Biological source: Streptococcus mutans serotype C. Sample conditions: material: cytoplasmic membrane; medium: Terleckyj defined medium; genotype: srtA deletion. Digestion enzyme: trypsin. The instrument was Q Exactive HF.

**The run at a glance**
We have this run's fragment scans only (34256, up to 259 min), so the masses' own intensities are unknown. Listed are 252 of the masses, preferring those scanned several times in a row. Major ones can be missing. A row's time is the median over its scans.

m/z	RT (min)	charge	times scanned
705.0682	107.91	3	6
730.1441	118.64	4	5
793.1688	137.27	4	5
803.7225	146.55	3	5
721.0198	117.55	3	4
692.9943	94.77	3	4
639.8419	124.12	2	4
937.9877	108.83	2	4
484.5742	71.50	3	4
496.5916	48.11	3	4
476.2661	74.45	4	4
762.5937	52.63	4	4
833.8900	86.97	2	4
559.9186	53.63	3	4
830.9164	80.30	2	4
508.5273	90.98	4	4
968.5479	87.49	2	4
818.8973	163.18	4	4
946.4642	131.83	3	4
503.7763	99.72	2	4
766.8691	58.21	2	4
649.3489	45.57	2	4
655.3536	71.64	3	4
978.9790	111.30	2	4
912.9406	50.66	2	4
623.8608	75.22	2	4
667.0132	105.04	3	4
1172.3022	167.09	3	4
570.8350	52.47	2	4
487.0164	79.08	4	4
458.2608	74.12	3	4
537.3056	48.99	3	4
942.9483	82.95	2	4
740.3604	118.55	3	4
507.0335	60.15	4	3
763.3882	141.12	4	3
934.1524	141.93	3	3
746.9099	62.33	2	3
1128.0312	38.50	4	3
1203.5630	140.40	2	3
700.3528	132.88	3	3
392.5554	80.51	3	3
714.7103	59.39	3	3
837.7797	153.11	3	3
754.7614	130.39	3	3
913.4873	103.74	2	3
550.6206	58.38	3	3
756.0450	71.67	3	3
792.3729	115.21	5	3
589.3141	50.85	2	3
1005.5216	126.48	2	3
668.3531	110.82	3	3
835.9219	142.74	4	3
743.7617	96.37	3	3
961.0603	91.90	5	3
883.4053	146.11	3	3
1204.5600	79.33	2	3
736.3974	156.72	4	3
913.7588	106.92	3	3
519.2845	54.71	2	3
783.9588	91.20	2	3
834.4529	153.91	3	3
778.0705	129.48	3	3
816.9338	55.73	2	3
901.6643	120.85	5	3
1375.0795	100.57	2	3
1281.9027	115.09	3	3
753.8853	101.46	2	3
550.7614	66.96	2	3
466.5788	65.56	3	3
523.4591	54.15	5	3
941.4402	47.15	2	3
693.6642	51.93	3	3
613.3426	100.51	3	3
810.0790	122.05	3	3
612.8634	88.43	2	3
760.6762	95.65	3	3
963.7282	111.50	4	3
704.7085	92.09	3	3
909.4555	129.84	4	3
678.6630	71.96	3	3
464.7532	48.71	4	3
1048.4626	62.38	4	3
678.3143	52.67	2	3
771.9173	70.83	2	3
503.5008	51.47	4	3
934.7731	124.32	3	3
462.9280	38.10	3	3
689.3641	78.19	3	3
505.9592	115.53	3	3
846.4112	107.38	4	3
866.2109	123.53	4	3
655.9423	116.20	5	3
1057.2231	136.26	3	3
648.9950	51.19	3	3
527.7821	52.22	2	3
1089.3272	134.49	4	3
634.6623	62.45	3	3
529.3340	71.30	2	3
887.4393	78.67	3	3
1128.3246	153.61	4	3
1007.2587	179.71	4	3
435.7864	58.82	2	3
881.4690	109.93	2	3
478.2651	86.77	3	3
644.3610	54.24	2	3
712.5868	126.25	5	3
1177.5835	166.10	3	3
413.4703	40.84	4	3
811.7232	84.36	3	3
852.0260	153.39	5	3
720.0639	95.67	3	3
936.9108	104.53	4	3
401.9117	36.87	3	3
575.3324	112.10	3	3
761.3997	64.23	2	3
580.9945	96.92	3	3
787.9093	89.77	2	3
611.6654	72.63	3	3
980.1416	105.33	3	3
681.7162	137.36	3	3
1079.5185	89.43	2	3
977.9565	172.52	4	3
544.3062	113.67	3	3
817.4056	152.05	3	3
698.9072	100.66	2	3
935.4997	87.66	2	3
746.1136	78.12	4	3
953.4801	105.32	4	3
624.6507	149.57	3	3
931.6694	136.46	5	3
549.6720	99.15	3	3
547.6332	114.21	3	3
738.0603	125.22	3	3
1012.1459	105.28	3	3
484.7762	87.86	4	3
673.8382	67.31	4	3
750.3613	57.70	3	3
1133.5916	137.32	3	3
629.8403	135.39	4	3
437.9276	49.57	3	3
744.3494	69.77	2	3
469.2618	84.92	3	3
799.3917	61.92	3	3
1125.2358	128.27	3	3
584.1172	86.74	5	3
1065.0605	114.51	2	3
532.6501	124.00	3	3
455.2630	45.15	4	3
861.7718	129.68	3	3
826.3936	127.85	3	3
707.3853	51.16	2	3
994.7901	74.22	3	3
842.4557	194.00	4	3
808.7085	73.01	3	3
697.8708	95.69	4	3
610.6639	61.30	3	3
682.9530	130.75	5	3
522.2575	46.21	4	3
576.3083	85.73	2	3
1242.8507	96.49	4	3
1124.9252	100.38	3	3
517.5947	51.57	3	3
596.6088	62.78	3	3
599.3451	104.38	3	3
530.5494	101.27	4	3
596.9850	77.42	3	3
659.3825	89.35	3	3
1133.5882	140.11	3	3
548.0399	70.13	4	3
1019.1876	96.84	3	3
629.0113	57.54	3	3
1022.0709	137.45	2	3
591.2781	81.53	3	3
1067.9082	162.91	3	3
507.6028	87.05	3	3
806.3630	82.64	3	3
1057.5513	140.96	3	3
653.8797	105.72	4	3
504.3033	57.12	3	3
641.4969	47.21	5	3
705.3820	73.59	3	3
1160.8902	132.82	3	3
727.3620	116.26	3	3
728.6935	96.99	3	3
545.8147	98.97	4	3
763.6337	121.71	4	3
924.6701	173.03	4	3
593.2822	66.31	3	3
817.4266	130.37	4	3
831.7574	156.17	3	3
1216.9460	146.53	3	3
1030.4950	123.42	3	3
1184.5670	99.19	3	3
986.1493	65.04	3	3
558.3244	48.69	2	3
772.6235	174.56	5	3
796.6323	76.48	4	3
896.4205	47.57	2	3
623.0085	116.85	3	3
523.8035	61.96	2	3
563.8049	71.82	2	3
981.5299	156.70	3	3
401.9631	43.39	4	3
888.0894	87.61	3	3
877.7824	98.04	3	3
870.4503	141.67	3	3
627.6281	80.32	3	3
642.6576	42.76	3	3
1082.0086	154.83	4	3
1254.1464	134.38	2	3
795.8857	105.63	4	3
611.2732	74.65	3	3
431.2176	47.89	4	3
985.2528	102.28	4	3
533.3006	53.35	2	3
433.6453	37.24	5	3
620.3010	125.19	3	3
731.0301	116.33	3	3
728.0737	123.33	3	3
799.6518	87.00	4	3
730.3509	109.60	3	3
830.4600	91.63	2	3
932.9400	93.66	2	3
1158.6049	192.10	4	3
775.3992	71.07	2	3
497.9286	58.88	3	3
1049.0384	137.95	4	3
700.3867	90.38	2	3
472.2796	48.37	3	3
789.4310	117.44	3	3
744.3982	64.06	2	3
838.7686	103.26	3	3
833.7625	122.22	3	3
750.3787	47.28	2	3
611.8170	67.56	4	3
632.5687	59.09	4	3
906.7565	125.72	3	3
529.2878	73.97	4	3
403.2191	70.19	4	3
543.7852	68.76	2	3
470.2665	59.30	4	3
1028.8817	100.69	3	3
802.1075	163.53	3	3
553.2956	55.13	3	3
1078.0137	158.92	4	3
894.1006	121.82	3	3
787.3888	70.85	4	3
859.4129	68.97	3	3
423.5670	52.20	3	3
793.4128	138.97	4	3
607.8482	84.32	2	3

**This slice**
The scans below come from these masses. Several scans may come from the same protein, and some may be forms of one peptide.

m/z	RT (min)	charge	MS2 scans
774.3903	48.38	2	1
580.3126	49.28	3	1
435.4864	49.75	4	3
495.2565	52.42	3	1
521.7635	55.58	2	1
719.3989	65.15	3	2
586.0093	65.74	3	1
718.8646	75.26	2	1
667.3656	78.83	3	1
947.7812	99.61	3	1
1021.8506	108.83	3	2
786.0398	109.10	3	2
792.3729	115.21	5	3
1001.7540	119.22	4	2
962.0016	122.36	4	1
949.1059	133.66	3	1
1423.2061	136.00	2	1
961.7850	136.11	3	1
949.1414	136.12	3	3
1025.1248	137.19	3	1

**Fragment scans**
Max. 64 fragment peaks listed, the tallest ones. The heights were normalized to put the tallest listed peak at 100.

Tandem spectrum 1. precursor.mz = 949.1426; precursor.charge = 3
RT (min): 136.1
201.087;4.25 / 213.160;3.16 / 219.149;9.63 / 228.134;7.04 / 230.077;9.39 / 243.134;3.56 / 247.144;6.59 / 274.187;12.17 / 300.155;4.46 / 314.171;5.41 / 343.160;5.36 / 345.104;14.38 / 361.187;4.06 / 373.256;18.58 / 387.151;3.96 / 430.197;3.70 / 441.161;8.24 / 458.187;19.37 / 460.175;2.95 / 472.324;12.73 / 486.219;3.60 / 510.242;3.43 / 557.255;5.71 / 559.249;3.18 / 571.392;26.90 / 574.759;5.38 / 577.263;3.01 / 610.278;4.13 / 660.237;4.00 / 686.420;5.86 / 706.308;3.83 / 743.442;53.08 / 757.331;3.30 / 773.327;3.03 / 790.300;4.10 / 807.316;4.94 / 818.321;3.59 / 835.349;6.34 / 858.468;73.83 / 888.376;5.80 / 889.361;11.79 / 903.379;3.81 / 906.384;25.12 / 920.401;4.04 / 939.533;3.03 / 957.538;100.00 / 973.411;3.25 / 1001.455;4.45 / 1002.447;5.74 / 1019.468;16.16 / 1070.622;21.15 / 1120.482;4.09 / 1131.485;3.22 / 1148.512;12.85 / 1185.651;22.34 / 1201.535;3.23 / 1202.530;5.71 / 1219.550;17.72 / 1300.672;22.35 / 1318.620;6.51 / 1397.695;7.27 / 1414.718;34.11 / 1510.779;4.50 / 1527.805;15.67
Best candidate: VFNSEEEAIEAVLNDDIVDGDVVVVR
Match confidence: 0.99
Not ruled out: n/a
From: Dihydroxy-acid dehydratase (ilvD, Q8DRT7)
Ions assigned: {"EA internal": 201.087, "VL internal": 213.160, "a2": 219.149, "LN internal": 228.134, "ND internal": 230.077, "IE internal": 243.134, "b2": 247.144, "y2": 274.187, "EAV internal": 300.155, "EAI internal": 314.171, "LND internal": 343.160, "NDD internal": 345.104, "b3": 361.187, "y3": 373.256, "VDGD internal": 387.151, "LNDD internal": 458.187, "y4": 472.324, "b5-H2O": 559.249, "y5": 571.392, "b5": 577.263, "y6": 686.420, "b6": 706.308, "y7": 743.442, "b7-NH3": 818.321, "b7": 835.349, "y8": 858.468, "b8-H2O": 888.376, "b8-NH3": 889.361, "b8": 906.384, "y9-H2O": 939.533, "y9": 957.538, "b9-H2O": 1001.455, "b9-NH3": 1002.447, "b9": 1019.468, "y10": 1070.622, "b10-NH3": 1131.485, "b10": 1148.512, "y11": 1185.651, "b11-H2O": 1201.535, "b11-NH3": 1202.530, "b11": 1219.550, "y12": 1300.672, "b12": 1318.620, "y13-NH3": 1397.695, "y13": 1414.718, "y14-NH3": 1510.779, "y14": 1527.805}

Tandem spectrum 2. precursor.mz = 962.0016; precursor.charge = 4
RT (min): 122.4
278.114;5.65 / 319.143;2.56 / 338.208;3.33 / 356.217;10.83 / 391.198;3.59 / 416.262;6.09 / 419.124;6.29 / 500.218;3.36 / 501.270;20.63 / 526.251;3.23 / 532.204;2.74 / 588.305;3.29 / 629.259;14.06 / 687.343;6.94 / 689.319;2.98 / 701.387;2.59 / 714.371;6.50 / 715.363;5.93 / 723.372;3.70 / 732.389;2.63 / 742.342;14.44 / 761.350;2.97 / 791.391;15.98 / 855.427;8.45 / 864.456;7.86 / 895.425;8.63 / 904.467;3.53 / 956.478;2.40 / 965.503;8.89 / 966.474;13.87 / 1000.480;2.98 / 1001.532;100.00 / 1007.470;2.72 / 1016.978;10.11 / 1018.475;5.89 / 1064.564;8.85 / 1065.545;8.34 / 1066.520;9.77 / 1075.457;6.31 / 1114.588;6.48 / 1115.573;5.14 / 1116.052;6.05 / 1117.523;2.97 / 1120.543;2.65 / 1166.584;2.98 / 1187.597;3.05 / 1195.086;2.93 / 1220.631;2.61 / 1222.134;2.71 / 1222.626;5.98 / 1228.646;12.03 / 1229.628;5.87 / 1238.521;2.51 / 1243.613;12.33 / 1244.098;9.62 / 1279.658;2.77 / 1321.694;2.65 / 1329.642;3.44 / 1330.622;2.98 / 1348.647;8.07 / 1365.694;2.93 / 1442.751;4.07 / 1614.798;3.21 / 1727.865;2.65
Best candidate: EILYNVDNGVATLTLNRPEVSNGFNIPIC[Carbamidomethyl]EEILK
Match confidence: 0.90
Not ruled out: n/a
From: Trans-2-decenoyl-[acyl-carrier-protein] isomerase (fabM, Q8DSN0)
Ions assigned: {"YN internal": 278.114, "b3-H2O": 338.208, "b3": 356.217, "LYN internal": 391.198, "C[Carbamidomethyl]EE internal": 419.124, "PIC[Carbamidomethyl]E internal": 500.218, "y8^2+": 501.270, "IC[Carbamidomethyl]EE internal": 532.204, "PIC[Carbamidomethyl]EE internal": 629.259, "b6-H2O": 714.371, "b6-NH3": 715.363, "b6": 732.389, "PIC[Carbamidomethyl]EEI internal": 742.342, "y6": 791.391, "y7": 904.467, "b9-H2O": 1000.480, "y8": 1001.532, "b9": 1018.475, "y21^2+": 1222.134, "y21^2+ isotope": 1222.626, "y10": 1228.646, "y26^2+": 1442.751, "b31-H2O^2+": 1727.865}

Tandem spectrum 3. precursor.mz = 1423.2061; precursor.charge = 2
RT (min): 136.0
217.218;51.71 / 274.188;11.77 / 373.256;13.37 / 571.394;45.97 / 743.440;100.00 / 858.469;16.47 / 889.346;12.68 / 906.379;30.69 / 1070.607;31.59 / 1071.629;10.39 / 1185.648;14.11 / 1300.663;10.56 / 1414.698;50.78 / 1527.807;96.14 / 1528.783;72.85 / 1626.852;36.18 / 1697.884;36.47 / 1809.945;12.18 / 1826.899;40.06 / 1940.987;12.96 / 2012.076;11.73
The same neutral mass as scan 1, in a different charge state and at about the same time. Recurring here: that scan's y5, y7, y8, y10, y11, y12, y13 and y14.
Best candidate: VFNSEEEAIEAVLNDDIVDGDVVVVR
Match confidence: 0.99
Not ruled out: n/a
From: Dihydroxy-acid dehydratase (ilvD, Q8DRT7)
Ions assigned: {"y2": 274.188, "y3": 373.256, "y5": 571.394, "y7": 743.440, "y8": 858.469, "b8-NH3": 889.346, "b8": 906.379, "y10": 1070.607, "y11": 1185.648, "y12": 1300.663, "y13": 1414.698, "y14": 1527.807, "y15": 1626.852, "y16": 1697.884, "y17-NH3": 1809.945}

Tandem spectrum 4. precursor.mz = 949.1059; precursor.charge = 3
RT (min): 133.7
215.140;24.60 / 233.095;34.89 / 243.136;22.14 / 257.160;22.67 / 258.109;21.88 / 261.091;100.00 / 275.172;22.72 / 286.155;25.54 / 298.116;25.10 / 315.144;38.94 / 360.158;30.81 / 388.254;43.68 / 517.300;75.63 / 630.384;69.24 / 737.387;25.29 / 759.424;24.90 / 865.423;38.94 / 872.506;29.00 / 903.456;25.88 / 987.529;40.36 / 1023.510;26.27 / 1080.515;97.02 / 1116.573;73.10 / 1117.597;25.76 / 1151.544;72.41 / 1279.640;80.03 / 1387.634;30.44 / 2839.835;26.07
Best candidate: EMVWQSSFAGWQEYEDLELELQK
Match confidence: 0.99
Not ruled out: n/a
From: Trans-2-decenoyl-[acyl-carrier-protein] isomerase (fabM, Q8DSN0)
Ions assigned: {"LE-CO internal": 215.140, "a2": 233.095, "LE internal": 243.136, "y2-H2O": 257.160, "QE internal": 258.109, "b2": 261.091, "y2": 275.172, "VW internal": 286.155, "WQ internal": 315.144, "b3": 360.158, "y3": 388.254, "y4": 517.300, "y5": 630.384, "y6": 759.424, "y7": 872.506, "y8": 987.529, "y9": 1116.573, "y10": 1279.640}

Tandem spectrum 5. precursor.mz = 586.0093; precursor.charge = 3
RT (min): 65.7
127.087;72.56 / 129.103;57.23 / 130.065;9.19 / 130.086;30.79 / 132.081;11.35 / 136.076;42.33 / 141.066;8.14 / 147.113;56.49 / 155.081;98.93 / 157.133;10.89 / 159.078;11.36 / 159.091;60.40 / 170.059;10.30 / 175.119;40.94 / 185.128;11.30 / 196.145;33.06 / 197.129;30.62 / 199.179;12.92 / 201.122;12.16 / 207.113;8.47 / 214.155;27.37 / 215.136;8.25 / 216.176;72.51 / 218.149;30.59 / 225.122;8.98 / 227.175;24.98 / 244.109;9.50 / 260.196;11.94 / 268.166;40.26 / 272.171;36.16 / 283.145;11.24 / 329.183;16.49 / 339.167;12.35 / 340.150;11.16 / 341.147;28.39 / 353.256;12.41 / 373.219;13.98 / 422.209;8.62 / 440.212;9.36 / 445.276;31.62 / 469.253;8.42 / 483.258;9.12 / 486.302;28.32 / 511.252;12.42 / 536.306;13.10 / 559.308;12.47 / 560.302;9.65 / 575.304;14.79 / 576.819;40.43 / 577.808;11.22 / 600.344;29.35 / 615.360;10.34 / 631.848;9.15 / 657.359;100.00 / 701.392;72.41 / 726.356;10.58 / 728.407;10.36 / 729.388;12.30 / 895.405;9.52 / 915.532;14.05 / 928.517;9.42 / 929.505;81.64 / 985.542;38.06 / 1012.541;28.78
Best candidate: GPLIILHGNLAPDGAVAK
Match confidence: 0.99
Not ruled out: n/a
From: Dihydroxy-acid dehydratase (ilvD, Q8DRT7)
Ions assigned: {"a2": 127.087, "y1-H2O": 129.103, "y1-NH3": 130.086, "y1": 147.113, "b2": 155.081, "y2-NH3": 201.122, "y2": 218.149, "b3": 268.166, "y7^2+": 329.183, "APDG internal": 341.147, "PDGAV internal": 440.212, "y5": 445.276, "y10-H2O^2+": 469.253, "PDGAVA internal": 511.252, "y6": 560.302, "y12^2+": 575.304, "y13^2+": 631.848, "y7": 657.359, "b9": 915.532, "y11": 1012.541}

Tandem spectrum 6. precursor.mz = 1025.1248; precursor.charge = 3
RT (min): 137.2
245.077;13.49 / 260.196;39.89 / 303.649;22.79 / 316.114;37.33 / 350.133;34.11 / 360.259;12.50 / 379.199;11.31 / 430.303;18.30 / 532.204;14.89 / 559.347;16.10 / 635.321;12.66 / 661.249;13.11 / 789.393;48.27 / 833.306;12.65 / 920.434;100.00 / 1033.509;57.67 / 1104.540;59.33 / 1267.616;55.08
Best candidate: unassigned

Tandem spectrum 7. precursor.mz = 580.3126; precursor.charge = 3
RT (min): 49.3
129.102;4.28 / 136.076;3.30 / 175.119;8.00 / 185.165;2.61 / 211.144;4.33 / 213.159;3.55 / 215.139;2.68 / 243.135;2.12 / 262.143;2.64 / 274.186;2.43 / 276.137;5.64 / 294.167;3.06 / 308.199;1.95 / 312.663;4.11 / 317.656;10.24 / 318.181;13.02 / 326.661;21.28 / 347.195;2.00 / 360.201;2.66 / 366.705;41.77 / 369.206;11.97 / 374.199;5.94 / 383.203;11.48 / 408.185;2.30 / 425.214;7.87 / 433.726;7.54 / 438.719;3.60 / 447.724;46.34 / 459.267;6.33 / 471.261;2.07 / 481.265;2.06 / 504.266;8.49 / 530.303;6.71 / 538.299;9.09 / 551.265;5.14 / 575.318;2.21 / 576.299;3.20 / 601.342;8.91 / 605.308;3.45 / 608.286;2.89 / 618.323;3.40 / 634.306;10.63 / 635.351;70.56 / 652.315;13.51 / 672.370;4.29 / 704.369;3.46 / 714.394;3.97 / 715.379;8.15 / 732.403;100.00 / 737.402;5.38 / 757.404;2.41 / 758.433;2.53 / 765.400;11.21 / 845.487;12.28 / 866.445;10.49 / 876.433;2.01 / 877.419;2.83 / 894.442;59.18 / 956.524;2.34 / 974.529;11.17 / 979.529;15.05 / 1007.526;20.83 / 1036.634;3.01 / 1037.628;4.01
Best candidate: HRQETIELPPLYSR
Match confidence: 0.99
Not ruled out: n/a
From: Dihydroxy-acid dehydratase (ilvD, Q8DRT7)
Ions assigned: {"Imm-Y": 136.076, "y1": 175.119, "LP internal": 211.144, "TI internal": 215.139, "IE internal": 243.135, "b4^2+": 276.137, "b2": 294.167, "LPP internal": 308.199, "b5-H2O^2+": 317.656, "y5^2+": 318.181, "b5^2+": 326.661, "y6^2+": 366.705, "b6-H2O^2+": 374.199, "b6^2+": 383.203, "y3-NH3": 408.185, "y3": 425.214, "b7-H2O^2+": 438.719, "b7^2+": 447.724, "PPLY internal": 471.261, "b8^2+": 504.266, "y4": 538.299, "b4": 551.265, "y5-NH3": 618.323, "b5-H2O": 634.306, "y5": 635.351, "b5": 652.315, "y6-H2O": 714.394, "y6-NH3": 715.379, "y6": 732.403, "a6": 737.402, "b6": 765.400, "y7": 845.487, "a7": 866.445, "b7-H2O": 876.433, "b7-NH3": 877.419, "b7": 894.442, "y8-H2O": 956.524, "y8": 974.529, "a8": 979.529, "b8": 1007.526}

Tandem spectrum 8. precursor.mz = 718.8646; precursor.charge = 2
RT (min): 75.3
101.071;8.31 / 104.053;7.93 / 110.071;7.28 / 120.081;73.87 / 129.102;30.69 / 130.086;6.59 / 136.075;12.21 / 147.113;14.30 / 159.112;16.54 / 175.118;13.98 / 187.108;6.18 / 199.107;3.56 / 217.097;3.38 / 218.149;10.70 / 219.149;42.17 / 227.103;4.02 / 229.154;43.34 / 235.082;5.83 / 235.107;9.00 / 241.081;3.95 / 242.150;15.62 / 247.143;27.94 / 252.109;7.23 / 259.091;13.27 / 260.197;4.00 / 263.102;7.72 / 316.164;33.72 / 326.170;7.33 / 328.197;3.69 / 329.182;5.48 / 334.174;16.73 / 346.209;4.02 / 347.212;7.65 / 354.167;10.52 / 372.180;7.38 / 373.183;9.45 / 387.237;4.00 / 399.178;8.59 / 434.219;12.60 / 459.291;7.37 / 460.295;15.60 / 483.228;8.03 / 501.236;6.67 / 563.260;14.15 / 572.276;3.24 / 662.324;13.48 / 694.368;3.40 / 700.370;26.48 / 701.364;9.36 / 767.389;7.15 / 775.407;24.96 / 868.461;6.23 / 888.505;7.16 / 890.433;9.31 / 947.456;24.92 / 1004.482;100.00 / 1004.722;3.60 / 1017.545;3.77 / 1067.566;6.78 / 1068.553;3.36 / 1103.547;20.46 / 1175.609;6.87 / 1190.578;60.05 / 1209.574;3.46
Best candidate: VFSVGGDLVEMQR
Match confidence: 0.99
Not ruled out: n/a
From: Trans-2-decenoyl-[acyl-carrier-protein] isomerase (fabM, Q8DSN0)
Ions assigned: {"Imm-Q": 101.071, "Imm-M": 104.053, "Imm-F": 120.081, "SV-CO internal": 159.112, "y1": 175.118, "SV internal": 187.108, "FS-H2O internal": 217.097, "a2": 219.149, "FS internal": 235.107, "b2": 247.143, "b3-H2O": 316.164, "b3": 334.174, "y3": 434.219, "y4": 563.260, "y7": 890.433, "y8": 947.456, "y9": 1004.482, "y10": 1103.547, "y11": 1190.578}

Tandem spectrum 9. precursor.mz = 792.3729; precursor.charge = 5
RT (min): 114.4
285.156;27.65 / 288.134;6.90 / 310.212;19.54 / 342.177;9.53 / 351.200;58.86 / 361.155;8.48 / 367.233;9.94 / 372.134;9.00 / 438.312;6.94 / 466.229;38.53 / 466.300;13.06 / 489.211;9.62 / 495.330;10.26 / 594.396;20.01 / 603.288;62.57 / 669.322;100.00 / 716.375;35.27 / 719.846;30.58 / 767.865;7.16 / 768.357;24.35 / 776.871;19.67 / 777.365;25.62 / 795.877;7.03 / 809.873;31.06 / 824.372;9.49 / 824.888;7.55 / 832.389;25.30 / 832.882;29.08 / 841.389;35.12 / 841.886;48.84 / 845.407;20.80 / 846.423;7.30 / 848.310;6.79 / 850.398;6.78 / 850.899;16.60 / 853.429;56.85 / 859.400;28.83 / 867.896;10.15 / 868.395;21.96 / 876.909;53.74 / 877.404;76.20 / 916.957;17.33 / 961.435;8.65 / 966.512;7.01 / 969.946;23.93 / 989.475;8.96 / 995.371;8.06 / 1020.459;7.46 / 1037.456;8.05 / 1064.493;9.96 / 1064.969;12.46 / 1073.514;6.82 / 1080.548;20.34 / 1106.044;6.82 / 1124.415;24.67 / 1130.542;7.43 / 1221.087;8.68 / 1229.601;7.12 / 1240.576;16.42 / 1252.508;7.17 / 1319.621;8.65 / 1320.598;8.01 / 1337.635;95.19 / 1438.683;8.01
Best candidate: ATGMQDEDFEKPIVGVISTWAENTPC[Carbamidomethyl]NIHLHDFGK isolated at M+1
Match confidence: 0.70
Not ruled out: something else - 0.30
From: Dihydroxy-acid dehydratase (ilvD, Q8DRT7), if the peptide is right
Ions assigned: {"TW internal": 288.134, "PIV internal": 310.212, "y3": 351.200, "b4": 361.155, "PIVG internal": 367.233, "PC[Carbamidomethyl]N internal": 372.134, "y4": 466.229, "PIVGV internal": 466.300, "b5": 489.211, "y5": 603.288, "y11^2+": 669.322, "y6": 716.375, "y12^2+": 719.846, "y13-H2O^2+": 767.865, "y13-NH3^2+": 768.357, "y13^2+": 776.871, "b15^2+": 809.873, "y14-H2O^2+": 832.389, "y14-NH3^2+": 832.882, "y14^2+": 841.389, "y14^2+ isotope": 841.886, "b8": 848.310, "b16-H2O^2+": 850.398, "b16-NH3^2+": 850.899, "y7": 853.429, "b16^2+": 859.400, "y15-H2O^2+": 867.896, "y15-NH3^2+": 868.395, "y15^2+": 876.909, "y15^2+ isotope": 877.404, "y16-NH3^2+": 961.435, "y8": 966.512, "y16^2+": 969.946, "b9": 995.371, "y17^2+": 1020.459, "y9": 1080.548, "b10": 1124.415, "y10": 1240.576, "b11": 1252.508, "y11-H2O": 1319.621, "y11-NH3": 1320.598, "y11": 1337.635, "y12": 1438.683}

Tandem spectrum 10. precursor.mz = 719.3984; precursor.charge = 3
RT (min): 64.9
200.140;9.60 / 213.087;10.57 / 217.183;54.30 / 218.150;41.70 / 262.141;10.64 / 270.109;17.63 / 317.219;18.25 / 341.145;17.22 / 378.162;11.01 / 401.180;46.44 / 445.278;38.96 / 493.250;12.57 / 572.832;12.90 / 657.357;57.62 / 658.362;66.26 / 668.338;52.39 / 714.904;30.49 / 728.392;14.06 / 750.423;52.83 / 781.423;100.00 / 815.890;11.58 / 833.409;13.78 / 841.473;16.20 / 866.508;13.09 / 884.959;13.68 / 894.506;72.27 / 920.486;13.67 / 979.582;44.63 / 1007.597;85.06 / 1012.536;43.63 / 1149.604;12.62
Relative to scan 5, this peptide measures about 400.17 Da heavier. Shared peaks include scan 5's y2, y5, y7 and y11. Moved by the same mass: scan 5's b3 to 668.338 (b6 here).
Best candidate: REDGPLIILHGNLAPDGAVAK
Match confidence: 0.99
Not ruled out: n/a
From: Dihydroxy-acid dehydratase (ilvD, Q8DRT7)
Ions assigned: {"y2-H2O": 200.140, "PD internal": 213.087, "y2": 218.150, "DGP internal": 270.109, "y3": 317.219, "APDG internal": 341.145, "b3": 401.180, "y5": 445.278, "b10^2+": 572.832, "y7": 657.357, "b12^2+": 658.362, "b6": 668.338, "b13^2+": 714.904, "y8": 728.392, "b14^2+": 750.423, "b7": 781.423, "y9": 841.473, "a8": 866.508, "b8": 894.506, "b18^2+": 920.486, "b9": 1007.597, "y11": 1012.536, "y12": 1149.604}

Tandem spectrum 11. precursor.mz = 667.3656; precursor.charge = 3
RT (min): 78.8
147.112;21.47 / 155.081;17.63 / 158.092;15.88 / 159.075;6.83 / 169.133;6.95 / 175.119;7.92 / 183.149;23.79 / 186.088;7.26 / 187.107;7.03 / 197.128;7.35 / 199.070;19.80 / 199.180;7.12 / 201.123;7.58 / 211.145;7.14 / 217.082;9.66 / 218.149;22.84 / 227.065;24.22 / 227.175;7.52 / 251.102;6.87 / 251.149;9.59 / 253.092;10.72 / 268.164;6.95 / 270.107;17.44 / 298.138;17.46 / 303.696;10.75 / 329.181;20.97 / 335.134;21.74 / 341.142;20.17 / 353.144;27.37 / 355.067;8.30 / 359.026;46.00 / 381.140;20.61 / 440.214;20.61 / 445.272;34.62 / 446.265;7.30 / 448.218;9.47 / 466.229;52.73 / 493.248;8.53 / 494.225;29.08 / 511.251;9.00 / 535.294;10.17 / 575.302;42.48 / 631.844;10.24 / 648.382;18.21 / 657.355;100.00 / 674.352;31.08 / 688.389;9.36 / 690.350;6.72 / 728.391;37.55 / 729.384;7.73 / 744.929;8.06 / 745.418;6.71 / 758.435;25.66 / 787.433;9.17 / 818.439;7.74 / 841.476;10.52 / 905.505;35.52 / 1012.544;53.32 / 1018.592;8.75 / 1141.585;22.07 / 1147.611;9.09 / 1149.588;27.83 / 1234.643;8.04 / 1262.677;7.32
Relative to scan 10, this peptide measures about 156.10 Da lighter. Shared peaks include that scan's y2, y5, y7, y8, y9, y11 and y12.
Best candidate: EDGPLIILHGNLAPDGAVAK
Match confidence: 0.99
Not ruled out: n/a
From: Dihydroxy-acid dehydratase (ilvD, Q8DRT7)
Ions assigned: {"y1": 147.112, "GP internal": 155.081, "PL-CO internal": 183.149, "LI-CO internal": 199.180, "y2-NH3": 201.123, "PL internal": 211.145, "a2": 217.082, "y2": 218.149, "b2-H2O": 227.065, "LI internal": 227.175, "LH internal": 251.149, "GPL internal": 268.164, "DGP internal": 270.107, "y7^2+": 329.181, "APDG internal": 341.142, "b4-H2O": 381.140, "PDGAV internal": 440.214, "y5": 445.272, "b5-H2O": 494.225, "PDGAVA internal": 511.251, "y12^2+": 575.302, "y13^2+": 631.844, "y7": 657.355, "y14^2+": 688.389, "y8": 728.391, "y15^2+": 744.929, "y9": 841.476, "y11": 1012.544, "y12": 1149.588, "y13": 1262.677}

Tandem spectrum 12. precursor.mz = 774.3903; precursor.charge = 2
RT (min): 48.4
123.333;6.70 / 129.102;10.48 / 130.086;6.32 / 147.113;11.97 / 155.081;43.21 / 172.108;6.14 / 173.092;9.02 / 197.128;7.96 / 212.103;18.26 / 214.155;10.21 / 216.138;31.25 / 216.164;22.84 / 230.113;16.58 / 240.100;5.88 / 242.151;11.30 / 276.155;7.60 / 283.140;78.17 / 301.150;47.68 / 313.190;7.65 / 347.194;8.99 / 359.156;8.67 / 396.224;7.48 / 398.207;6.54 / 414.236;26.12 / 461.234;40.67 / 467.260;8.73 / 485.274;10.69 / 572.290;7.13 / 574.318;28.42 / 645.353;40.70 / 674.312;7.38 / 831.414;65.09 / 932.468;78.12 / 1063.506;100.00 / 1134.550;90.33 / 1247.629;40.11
Best candidate: ATQLAMTGEALNAEK
Match confidence: 0.99
Not ruled out: n/a
From: Trans-2-decenoyl-[acyl-carrier-protein] isomerase (fabM, Q8DSN0)
Ions assigned: {"y1-H2O": 129.102, "y1-NH3": 130.086, "y1": 147.113, "b2-H2O": 155.081, "b2": 173.092, "TQ-H2O internal": 212.103, "QL-CO internal": 214.155, "TQ internal": 230.113, "QL internal": 242.151, "y2": 276.155, "b3-H2O": 283.140, "b3": 301.150, "y3": 347.194, "TGEA internal": 359.156, "b4-H2O": 396.224, "b4": 414.236, "y4": 461.234, "b5-H2O": 467.260, "b5": 485.274, "y5": 574.318, "y6": 645.353, "y8": 831.414, "y9": 932.468, "y10": 1063.506, "y11": 1134.550, "y12": 1247.629}

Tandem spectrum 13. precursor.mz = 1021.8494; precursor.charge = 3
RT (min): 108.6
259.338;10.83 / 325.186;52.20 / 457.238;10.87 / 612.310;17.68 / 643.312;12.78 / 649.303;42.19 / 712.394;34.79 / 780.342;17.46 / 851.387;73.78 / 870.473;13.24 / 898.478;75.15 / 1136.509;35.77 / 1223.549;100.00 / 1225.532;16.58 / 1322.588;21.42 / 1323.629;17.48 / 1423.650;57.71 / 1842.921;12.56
Best candidate: VGVKEAGAWPVQFGTITVSDGIAMGTQGMR
Match confidence: 0.90
Not ruled out: n/a
From: Dihydroxy-acid dehydratase (ilvD, Q8DRT7)
Ions assigned: {"PVQ internal": 325.186, "y6": 649.303, "b8": 712.394, "y7": 780.342, "y8": 851.387, "a9": 870.473, "b9": 898.478, "y11": 1136.509, "y12": 1223.549, "y13": 1322.588, "y14": 1423.650}

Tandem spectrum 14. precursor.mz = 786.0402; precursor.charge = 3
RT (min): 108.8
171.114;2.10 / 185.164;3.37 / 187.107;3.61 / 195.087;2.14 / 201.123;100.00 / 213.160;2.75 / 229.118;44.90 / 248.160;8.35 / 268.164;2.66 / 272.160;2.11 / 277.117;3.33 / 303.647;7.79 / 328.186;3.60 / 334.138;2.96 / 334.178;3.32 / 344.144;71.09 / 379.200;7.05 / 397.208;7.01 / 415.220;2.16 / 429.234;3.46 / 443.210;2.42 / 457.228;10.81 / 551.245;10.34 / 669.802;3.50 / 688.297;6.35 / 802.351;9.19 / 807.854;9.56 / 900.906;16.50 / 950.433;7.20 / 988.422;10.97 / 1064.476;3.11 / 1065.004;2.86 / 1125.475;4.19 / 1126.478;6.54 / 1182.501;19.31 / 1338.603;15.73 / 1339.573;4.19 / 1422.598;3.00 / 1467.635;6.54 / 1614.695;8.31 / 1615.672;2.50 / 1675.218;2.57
Best candidate: DIDLVSVFEGVGHWNHGDMTK
Match confidence: 0.99
Not ruled out: n/a
From: Dihydroxy-acid dehydratase (ilvD, Q8DRT7)
Ions assigned: {"LV-CO internal": 185.164, "VS internal": 187.107, "GH internal": 195.087, "a2": 201.123, "LV internal": 213.160, "b2": 229.118, "y2": 248.160, "FE internal": 277.117, "DLV internal": 328.186, "FEG internal": 334.138, "b3": 344.144, "y3": 379.200, "DLVS internal": 415.220, "a4": 429.234, "b4": 457.228, "y5": 551.245, "y12^2+": 669.802, "y6": 688.297, "y7": 802.351, "y14^2+": 807.854, "y16^2+": 900.906, "y17^2+": 950.433, "y8": 988.422, "y9": 1125.475, "y10": 1182.501, "y12": 1338.603, "y13": 1467.635, "y14": 1614.695}

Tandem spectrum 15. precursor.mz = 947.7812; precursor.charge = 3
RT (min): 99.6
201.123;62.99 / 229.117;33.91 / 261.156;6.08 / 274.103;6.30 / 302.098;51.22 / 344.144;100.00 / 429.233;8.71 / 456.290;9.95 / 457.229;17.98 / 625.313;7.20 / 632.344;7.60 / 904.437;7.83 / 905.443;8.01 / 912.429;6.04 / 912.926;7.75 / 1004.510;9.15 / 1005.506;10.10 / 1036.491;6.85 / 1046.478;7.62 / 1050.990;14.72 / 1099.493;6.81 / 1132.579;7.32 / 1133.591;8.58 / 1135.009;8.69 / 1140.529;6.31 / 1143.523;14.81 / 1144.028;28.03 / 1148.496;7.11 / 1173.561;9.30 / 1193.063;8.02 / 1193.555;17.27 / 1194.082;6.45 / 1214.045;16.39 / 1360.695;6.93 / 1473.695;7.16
Relative to scan 14, this peptide measures about 485.22 Da heavier. The peaks in common include that scan's b2, b3 and b4. Moved by the same mass, divided by the ion's charge: that scan's y5 to 1036.491 (y9 here), y12^2+ to 912.429 (y16^2+ here), y16^2+ to 1143.523 (y20^2+ here), y17^2+ to 1193.063 (y21^2+ here).
Best candidate: DIDLVSVFEGVGHWNHGDMTKEEVK
Match confidence: 0.90
Not ruled out: n/a
From: Dihydroxy-acid dehydratase (ilvD, Q8DRT7)
Ions assigned: {"a2": 201.123, "b2": 229.117, "b3": 344.144, "a4": 429.233, "b4": 457.229, "b6-H2O": 625.313, "y16^2+": 912.429, "y16^2+ isotope": 912.926, "y9": 1036.491, "b19-NH3^2+": 1046.478, "y20-NH3^2+": 1135.009, "y20^2+": 1143.523, "y20^2+ isotope": 1144.028, "y10": 1173.561, "y21^2+": 1193.063, "y21^2+ isotope": 1193.555, "y12": 1473.695}

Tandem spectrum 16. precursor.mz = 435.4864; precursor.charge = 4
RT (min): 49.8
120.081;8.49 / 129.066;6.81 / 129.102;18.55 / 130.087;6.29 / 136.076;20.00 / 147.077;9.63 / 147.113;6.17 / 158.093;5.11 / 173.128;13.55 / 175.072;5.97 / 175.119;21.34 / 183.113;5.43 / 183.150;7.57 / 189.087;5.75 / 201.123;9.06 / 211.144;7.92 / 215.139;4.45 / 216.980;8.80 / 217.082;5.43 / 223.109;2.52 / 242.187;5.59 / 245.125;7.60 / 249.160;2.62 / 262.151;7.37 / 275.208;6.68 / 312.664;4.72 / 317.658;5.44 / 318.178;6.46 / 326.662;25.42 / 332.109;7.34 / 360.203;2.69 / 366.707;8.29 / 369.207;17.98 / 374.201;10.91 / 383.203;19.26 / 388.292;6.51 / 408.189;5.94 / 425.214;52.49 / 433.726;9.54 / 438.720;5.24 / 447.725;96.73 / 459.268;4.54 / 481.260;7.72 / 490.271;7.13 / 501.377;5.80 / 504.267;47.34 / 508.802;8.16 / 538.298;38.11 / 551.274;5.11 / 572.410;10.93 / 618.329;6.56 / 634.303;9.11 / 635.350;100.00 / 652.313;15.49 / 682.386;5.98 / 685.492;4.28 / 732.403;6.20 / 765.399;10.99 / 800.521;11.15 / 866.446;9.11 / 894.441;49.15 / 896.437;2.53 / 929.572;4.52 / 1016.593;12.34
Same neutral mass as scan 7, at another charge and at about the same time. Recurring here: scan 7's b8^2+, y1, y3, y4, y5, y5^2+, y6 and y6^2+.
Best candidate: HRQETIELPPLYSR
Match confidence: 0.99
Not ruled out: n/a
From: Dihydroxy-acid dehydratase (ilvD, Q8DRT7)
Ions assigned: {"Imm-Y": 136.076, "y1-NH3": 158.093, "y1": 175.119, "LP-CO internal": 183.150, "LP internal": 211.144, "TI internal": 215.139, "y2-NH3": 245.125, "y2": 262.151, "b5-H2O^2+": 317.658, "y5^2+": 318.178, "b5^2+": 326.662, "y6^2+": 366.707, "b6-H2O^2+": 374.201, "b6^2+": 383.203, "y3-NH3": 408.189, "y3": 425.214, "b7-H2O^2+": 438.720, "b7^2+": 447.725, "b8^2+": 504.267, "y4": 538.298, "b4": 551.274, "y5-NH3": 618.329, "b5-H2O": 634.303, "y5": 635.350, "b5": 652.313, "y6": 732.403, "b6": 765.399, "a7": 866.446, "b7": 894.441}

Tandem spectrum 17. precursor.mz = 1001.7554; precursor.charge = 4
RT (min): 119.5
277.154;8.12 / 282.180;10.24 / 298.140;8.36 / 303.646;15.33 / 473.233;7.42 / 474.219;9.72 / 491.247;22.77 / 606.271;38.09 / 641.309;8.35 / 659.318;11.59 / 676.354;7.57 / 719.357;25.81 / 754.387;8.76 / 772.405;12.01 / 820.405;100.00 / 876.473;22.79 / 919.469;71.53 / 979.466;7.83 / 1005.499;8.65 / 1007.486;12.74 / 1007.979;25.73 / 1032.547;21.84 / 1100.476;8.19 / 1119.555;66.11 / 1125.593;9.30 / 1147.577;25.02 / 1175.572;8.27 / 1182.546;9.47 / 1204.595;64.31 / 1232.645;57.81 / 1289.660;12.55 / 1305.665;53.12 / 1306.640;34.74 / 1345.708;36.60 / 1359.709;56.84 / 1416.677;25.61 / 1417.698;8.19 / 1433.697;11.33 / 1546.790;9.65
Best candidate: FSGGTYGLVVGHIAPEAQDGGPIAYLQTGDIVTIDQDTK
Match confidence: 0.90
Not ruled out: n/a
From: Dihydroxy-acid dehydratase (ilvD, Q8DRT7)
Ions assigned: {"YL internal": 277.154, "IAP internal": 282.180, "APE internal": 298.140, "y5^2+": 303.646, "y4-H2O": 473.233, "y4-NH3": 474.219, "y4": 491.247, "y5": 606.271, "y6": 719.357, "y7": 820.405, "y8": 919.469, "b21^2+": 1007.486, "y9": 1032.547, "y10": 1147.577, "b12": 1175.572, "y11": 1204.595, "y12": 1305.665, "b14": 1359.709, "y13-NH3": 1416.677, "y13": 1433.697, "y14": 1546.790}

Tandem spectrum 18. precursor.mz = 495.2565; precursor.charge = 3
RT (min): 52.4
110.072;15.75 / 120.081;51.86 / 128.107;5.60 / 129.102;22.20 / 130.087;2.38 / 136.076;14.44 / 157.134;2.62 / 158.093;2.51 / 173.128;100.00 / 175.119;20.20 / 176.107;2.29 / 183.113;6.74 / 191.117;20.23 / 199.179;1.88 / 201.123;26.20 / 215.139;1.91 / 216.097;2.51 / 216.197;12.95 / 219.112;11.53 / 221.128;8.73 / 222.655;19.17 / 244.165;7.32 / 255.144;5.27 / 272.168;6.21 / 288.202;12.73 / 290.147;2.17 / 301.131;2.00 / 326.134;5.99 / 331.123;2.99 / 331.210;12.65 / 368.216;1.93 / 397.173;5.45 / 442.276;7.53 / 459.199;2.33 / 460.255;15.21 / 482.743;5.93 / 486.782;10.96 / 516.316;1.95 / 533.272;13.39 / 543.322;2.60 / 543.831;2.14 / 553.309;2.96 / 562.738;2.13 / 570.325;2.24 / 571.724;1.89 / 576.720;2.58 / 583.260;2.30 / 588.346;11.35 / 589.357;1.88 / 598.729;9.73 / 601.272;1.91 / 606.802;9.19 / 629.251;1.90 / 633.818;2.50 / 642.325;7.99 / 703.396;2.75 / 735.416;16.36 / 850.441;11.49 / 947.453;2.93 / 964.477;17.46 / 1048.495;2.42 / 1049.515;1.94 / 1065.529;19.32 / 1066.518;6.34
Best candidate: SLAFTNDFKEGVR
Match confidence: 0.99
Not ruled out: n/a
From: Trans-2-decenoyl-[acyl-carrier-protein] isomerase (fabM, Q8DSN0)
Ions assigned: {"Imm-F": 120.081, "y1-NH3": 158.093, "a2": 173.128, "y1": 175.119, "b2-H2O": 183.113, "AF-CO internal": 191.117, "b2": 201.123, "TN internal": 216.097, "AF internal": 219.112, "a3": 244.165, "TND internal": 331.123, "y3": 331.210, "y6^2+": 368.216, "y4": 460.255, "y8^2+": 482.743, "y9^2+": 533.272, "y5-H2O": 570.325, "y5": 588.346, "y10^2+": 606.802, "y11-NH3^2+": 633.818, "y11^2+": 642.325, "y6": 735.416, "y7": 850.441, "y8-NH3": 947.453, "y8": 964.477, "y9-NH3": 1048.495, "y9": 1065.529}

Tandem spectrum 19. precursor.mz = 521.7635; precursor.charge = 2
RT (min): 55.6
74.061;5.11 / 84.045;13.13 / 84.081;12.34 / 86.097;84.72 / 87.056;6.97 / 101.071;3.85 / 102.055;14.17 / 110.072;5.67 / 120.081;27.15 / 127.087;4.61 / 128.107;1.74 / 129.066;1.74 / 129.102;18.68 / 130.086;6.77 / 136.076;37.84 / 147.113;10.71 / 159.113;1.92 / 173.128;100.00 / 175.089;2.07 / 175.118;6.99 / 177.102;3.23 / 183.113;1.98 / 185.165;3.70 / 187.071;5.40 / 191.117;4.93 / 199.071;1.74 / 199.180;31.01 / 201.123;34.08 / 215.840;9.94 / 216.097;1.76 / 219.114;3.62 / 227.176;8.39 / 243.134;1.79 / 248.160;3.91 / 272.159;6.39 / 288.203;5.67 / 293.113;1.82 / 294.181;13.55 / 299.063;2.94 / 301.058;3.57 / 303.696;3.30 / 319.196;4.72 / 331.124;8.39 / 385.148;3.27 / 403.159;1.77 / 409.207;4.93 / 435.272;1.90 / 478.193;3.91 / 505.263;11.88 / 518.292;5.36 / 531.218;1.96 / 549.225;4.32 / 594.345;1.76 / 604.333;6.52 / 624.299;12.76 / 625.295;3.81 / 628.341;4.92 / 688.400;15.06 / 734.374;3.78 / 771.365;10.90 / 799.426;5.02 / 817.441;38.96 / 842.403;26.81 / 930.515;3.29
Compared with scan 18, this peptide measures about 441.24 Da lighter. Recurring here: that scan's b2. Shifted by that mass: scan 18's y5 to 147.113 (y1 here), y6 to 294.181 (y2 here), y7 to 409.207 (y3 here), y9 to 624.299 (y5 here).
Best candidate: SLAFTNDFK
Match confidence: 0.99
Not ruled out: n/a
From: Trans-2-decenoyl-[acyl-carrier-protein] isomerase (fabM, Q8DSN0)
Ions assigned: {"Imm-T": 74.061, "Imm-K-NH3": 84.081, "Imm-L/I": 86.097, "Imm-N": 87.056, "Imm-F": 120.081, "y1-H2O": 129.102, "y1-NH3": 130.086, "y1": 147.113, "a2": 173.128, "b2-H2O": 183.113, "AF-CO internal": 191.117, "b2": 201.123, "TN internal": 216.097, "AF internal": 219.114, "b3": 272.159, "y2": 294.181, "TND internal": 331.124, "y3": 409.207, "FTND internal": 478.193, "y5": 624.299, "y6": 771.365, "y7": 842.403}

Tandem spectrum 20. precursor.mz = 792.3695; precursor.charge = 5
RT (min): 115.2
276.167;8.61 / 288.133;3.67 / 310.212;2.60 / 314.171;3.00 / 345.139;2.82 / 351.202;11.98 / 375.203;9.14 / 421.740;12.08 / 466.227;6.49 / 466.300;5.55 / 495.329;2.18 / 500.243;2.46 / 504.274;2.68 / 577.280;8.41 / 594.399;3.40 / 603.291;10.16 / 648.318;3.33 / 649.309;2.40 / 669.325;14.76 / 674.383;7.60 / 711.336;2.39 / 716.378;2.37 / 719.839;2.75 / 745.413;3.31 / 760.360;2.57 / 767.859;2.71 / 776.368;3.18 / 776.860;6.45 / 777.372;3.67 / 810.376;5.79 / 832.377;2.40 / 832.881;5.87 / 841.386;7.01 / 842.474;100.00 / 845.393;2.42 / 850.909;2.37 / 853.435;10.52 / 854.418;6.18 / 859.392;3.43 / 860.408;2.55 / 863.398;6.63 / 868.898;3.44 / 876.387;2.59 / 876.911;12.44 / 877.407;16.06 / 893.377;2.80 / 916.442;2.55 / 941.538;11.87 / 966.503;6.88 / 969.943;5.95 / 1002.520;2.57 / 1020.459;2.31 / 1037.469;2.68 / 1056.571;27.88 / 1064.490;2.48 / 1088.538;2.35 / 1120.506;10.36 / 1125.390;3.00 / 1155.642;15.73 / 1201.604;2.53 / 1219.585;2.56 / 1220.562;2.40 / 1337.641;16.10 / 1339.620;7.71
Best candidate: ATGMQ[Deamidated]DEDFEKPIVGVISTWAENTPC[Carbamidomethyl]NIHLHDFGK
Match confidence: 0.65
Not ruled out: ATGMQDEDFEKPIVGVISTWAENTPC[Carbamidomethyl]NIHLHDFGK isolated at M+1 - 0.10; something else - 0.25
The 1 Da shift has two readings: isotope or deamidation.
From: Dihydroxy-acid dehydratase (ilvD, Q8DRT7), if the peptide is right
Ions assigned (first sequence): {"PIV internal": 310.212, "ENT internal": 345.139, "y3": 351.202, "y4": 466.227, "PIVGV internal": 466.300, "y5": 603.291, "y11^2+": 669.325, "y12-NH3^2+": 711.336, "y6": 716.378, "y12^2+": 719.839, "y13-H2O^2+": 767.859, "y13^2+": 776.860, "b15^2+": 810.376, "y14-H2O^2+": 832.377, "y14-NH3^2+": 832.881, "y14^2+": 841.386, "b16-H2O^2+": 850.909, "y7": 853.435, "y15^2+": 876.911, "y15^2+ isotope": 877.407, "b17^2+": 916.442, "y8": 966.503, "y16^2+": 969.943, "y17^2+": 1020.459, "b10": 1125.390, "y11": 1337.641}

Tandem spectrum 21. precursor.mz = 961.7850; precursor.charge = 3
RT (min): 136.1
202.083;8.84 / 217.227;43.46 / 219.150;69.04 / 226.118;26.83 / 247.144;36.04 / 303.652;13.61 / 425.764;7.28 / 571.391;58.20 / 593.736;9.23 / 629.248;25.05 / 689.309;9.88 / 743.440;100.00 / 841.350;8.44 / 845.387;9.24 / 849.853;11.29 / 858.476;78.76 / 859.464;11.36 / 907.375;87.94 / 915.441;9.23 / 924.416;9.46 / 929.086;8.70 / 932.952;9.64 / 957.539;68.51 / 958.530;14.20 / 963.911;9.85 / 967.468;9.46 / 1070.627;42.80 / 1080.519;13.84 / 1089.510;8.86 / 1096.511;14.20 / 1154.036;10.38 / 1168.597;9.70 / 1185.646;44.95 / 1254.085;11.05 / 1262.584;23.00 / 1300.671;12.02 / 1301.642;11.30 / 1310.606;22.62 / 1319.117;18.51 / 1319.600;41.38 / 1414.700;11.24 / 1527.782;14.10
Best candidate: VFNSEEEAIEAVLNDDIVDGDVVVVR + a calcium ion in place of two protons (+37.947 Da) (site open)
Match confidence: 0.40
Not ruled out: something else - 0.60
From: Dihydroxy-acid dehydratase (ilvD, Q8DRT7), if the peptide is right
Ions assigned: {"NS internal": 202.083, "a2": 219.150, "b2": 247.144, "y5": 571.391, "y7": 743.440, "y8": 858.476, "y17^2+": 932.952, "y9": 957.539, "y10": 1070.627, "y20-H2O^2+": 1080.519, "y21^2+": 1154.036, "y11": 1185.646, "y12": 1300.671, "y24-NH3^2+": 1310.606, "y24^2+": 1319.117, "y13": 1414.700, "y14": 1527.782}

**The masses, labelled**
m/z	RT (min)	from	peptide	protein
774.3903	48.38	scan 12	ATQLAMTGEALNAEK	fabM
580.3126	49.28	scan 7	HRQETIELPPLYSR	ilvD
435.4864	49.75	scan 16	HRQETIELPPLYSR	ilvD
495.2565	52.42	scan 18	SLAFTNDFKEGVR	fabM
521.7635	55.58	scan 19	SLAFTNDFK	fabM
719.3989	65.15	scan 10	REDGPLIILHGNLAPDGAVAK	ilvD
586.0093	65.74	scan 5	GPLIILHGNLAPDGAVAK	ilvD
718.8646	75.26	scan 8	VFSVGGDLVEMQR	fabM
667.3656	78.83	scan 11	EDGPLIILHGNLAPDGAVAK	ilvD
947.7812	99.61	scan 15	DIDLVSVFEGVGHWNHGDMTKEEVK	ilvD
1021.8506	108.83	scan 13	VGVKEAGAWPVQFGTITVSDGIAMGTQGMR	ilvD
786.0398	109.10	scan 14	DIDLVSVFEGVGHWNHGDMTK	ilvD
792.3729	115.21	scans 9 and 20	ATGMQDEDFEKPIVGVISTWAENTPC[Carbamidomethyl]NIHLHDFGK isolated at M+1 (uncertain)	ilvD, if the peptide is right
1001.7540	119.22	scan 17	FSGGTYGLVVGHIAPEAQDGGPIAYLQTGDIVTIDQDTK	ilvD
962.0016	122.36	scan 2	EILYNVDNGVATLTLNRPEVSNGFNIPIC[Carbamidomethyl]EEILK	fabM
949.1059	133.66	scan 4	EMVWQSSFAGWQEYEDLELELQK	fabM
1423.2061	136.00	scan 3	VFNSEEEAIEAVLNDDIVDGDVVVVR	ilvD
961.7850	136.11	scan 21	VFNSEEEAIEAVLNDDIVDGDVVVVR plus a calcium ion in place of two protons (+37.947 Da), site not determined (only a guess)	ilvD, if the peptide is right
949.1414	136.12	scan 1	VFNSEEEAIEAVLNDDIVDGDVVVVR	ilvD
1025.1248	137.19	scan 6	unassigned	-

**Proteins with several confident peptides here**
- Scans 1, 3, 5, 7, 10, 11, 13, 14, 15, 16 and 17: 9 peptides of Dihydroxy-acid dehydratase (ilvD, Q8DRT7). These scans cover residues 69-98, 164-188, 380-400, 415-440, 477-515 and 528-541 of its 571 residues. Scans 9, 20 and 21 may belong here too.
- Scans 2, 4, 8, 12, 18 and 19: 6 peptides of Trans-2-decenoyl-[acyl-carrier-protein] isomerase (fabM, Q8DSN0). These scans cover residues 5-38, 60-72, 161-175 and 215-250 of its 263 residues.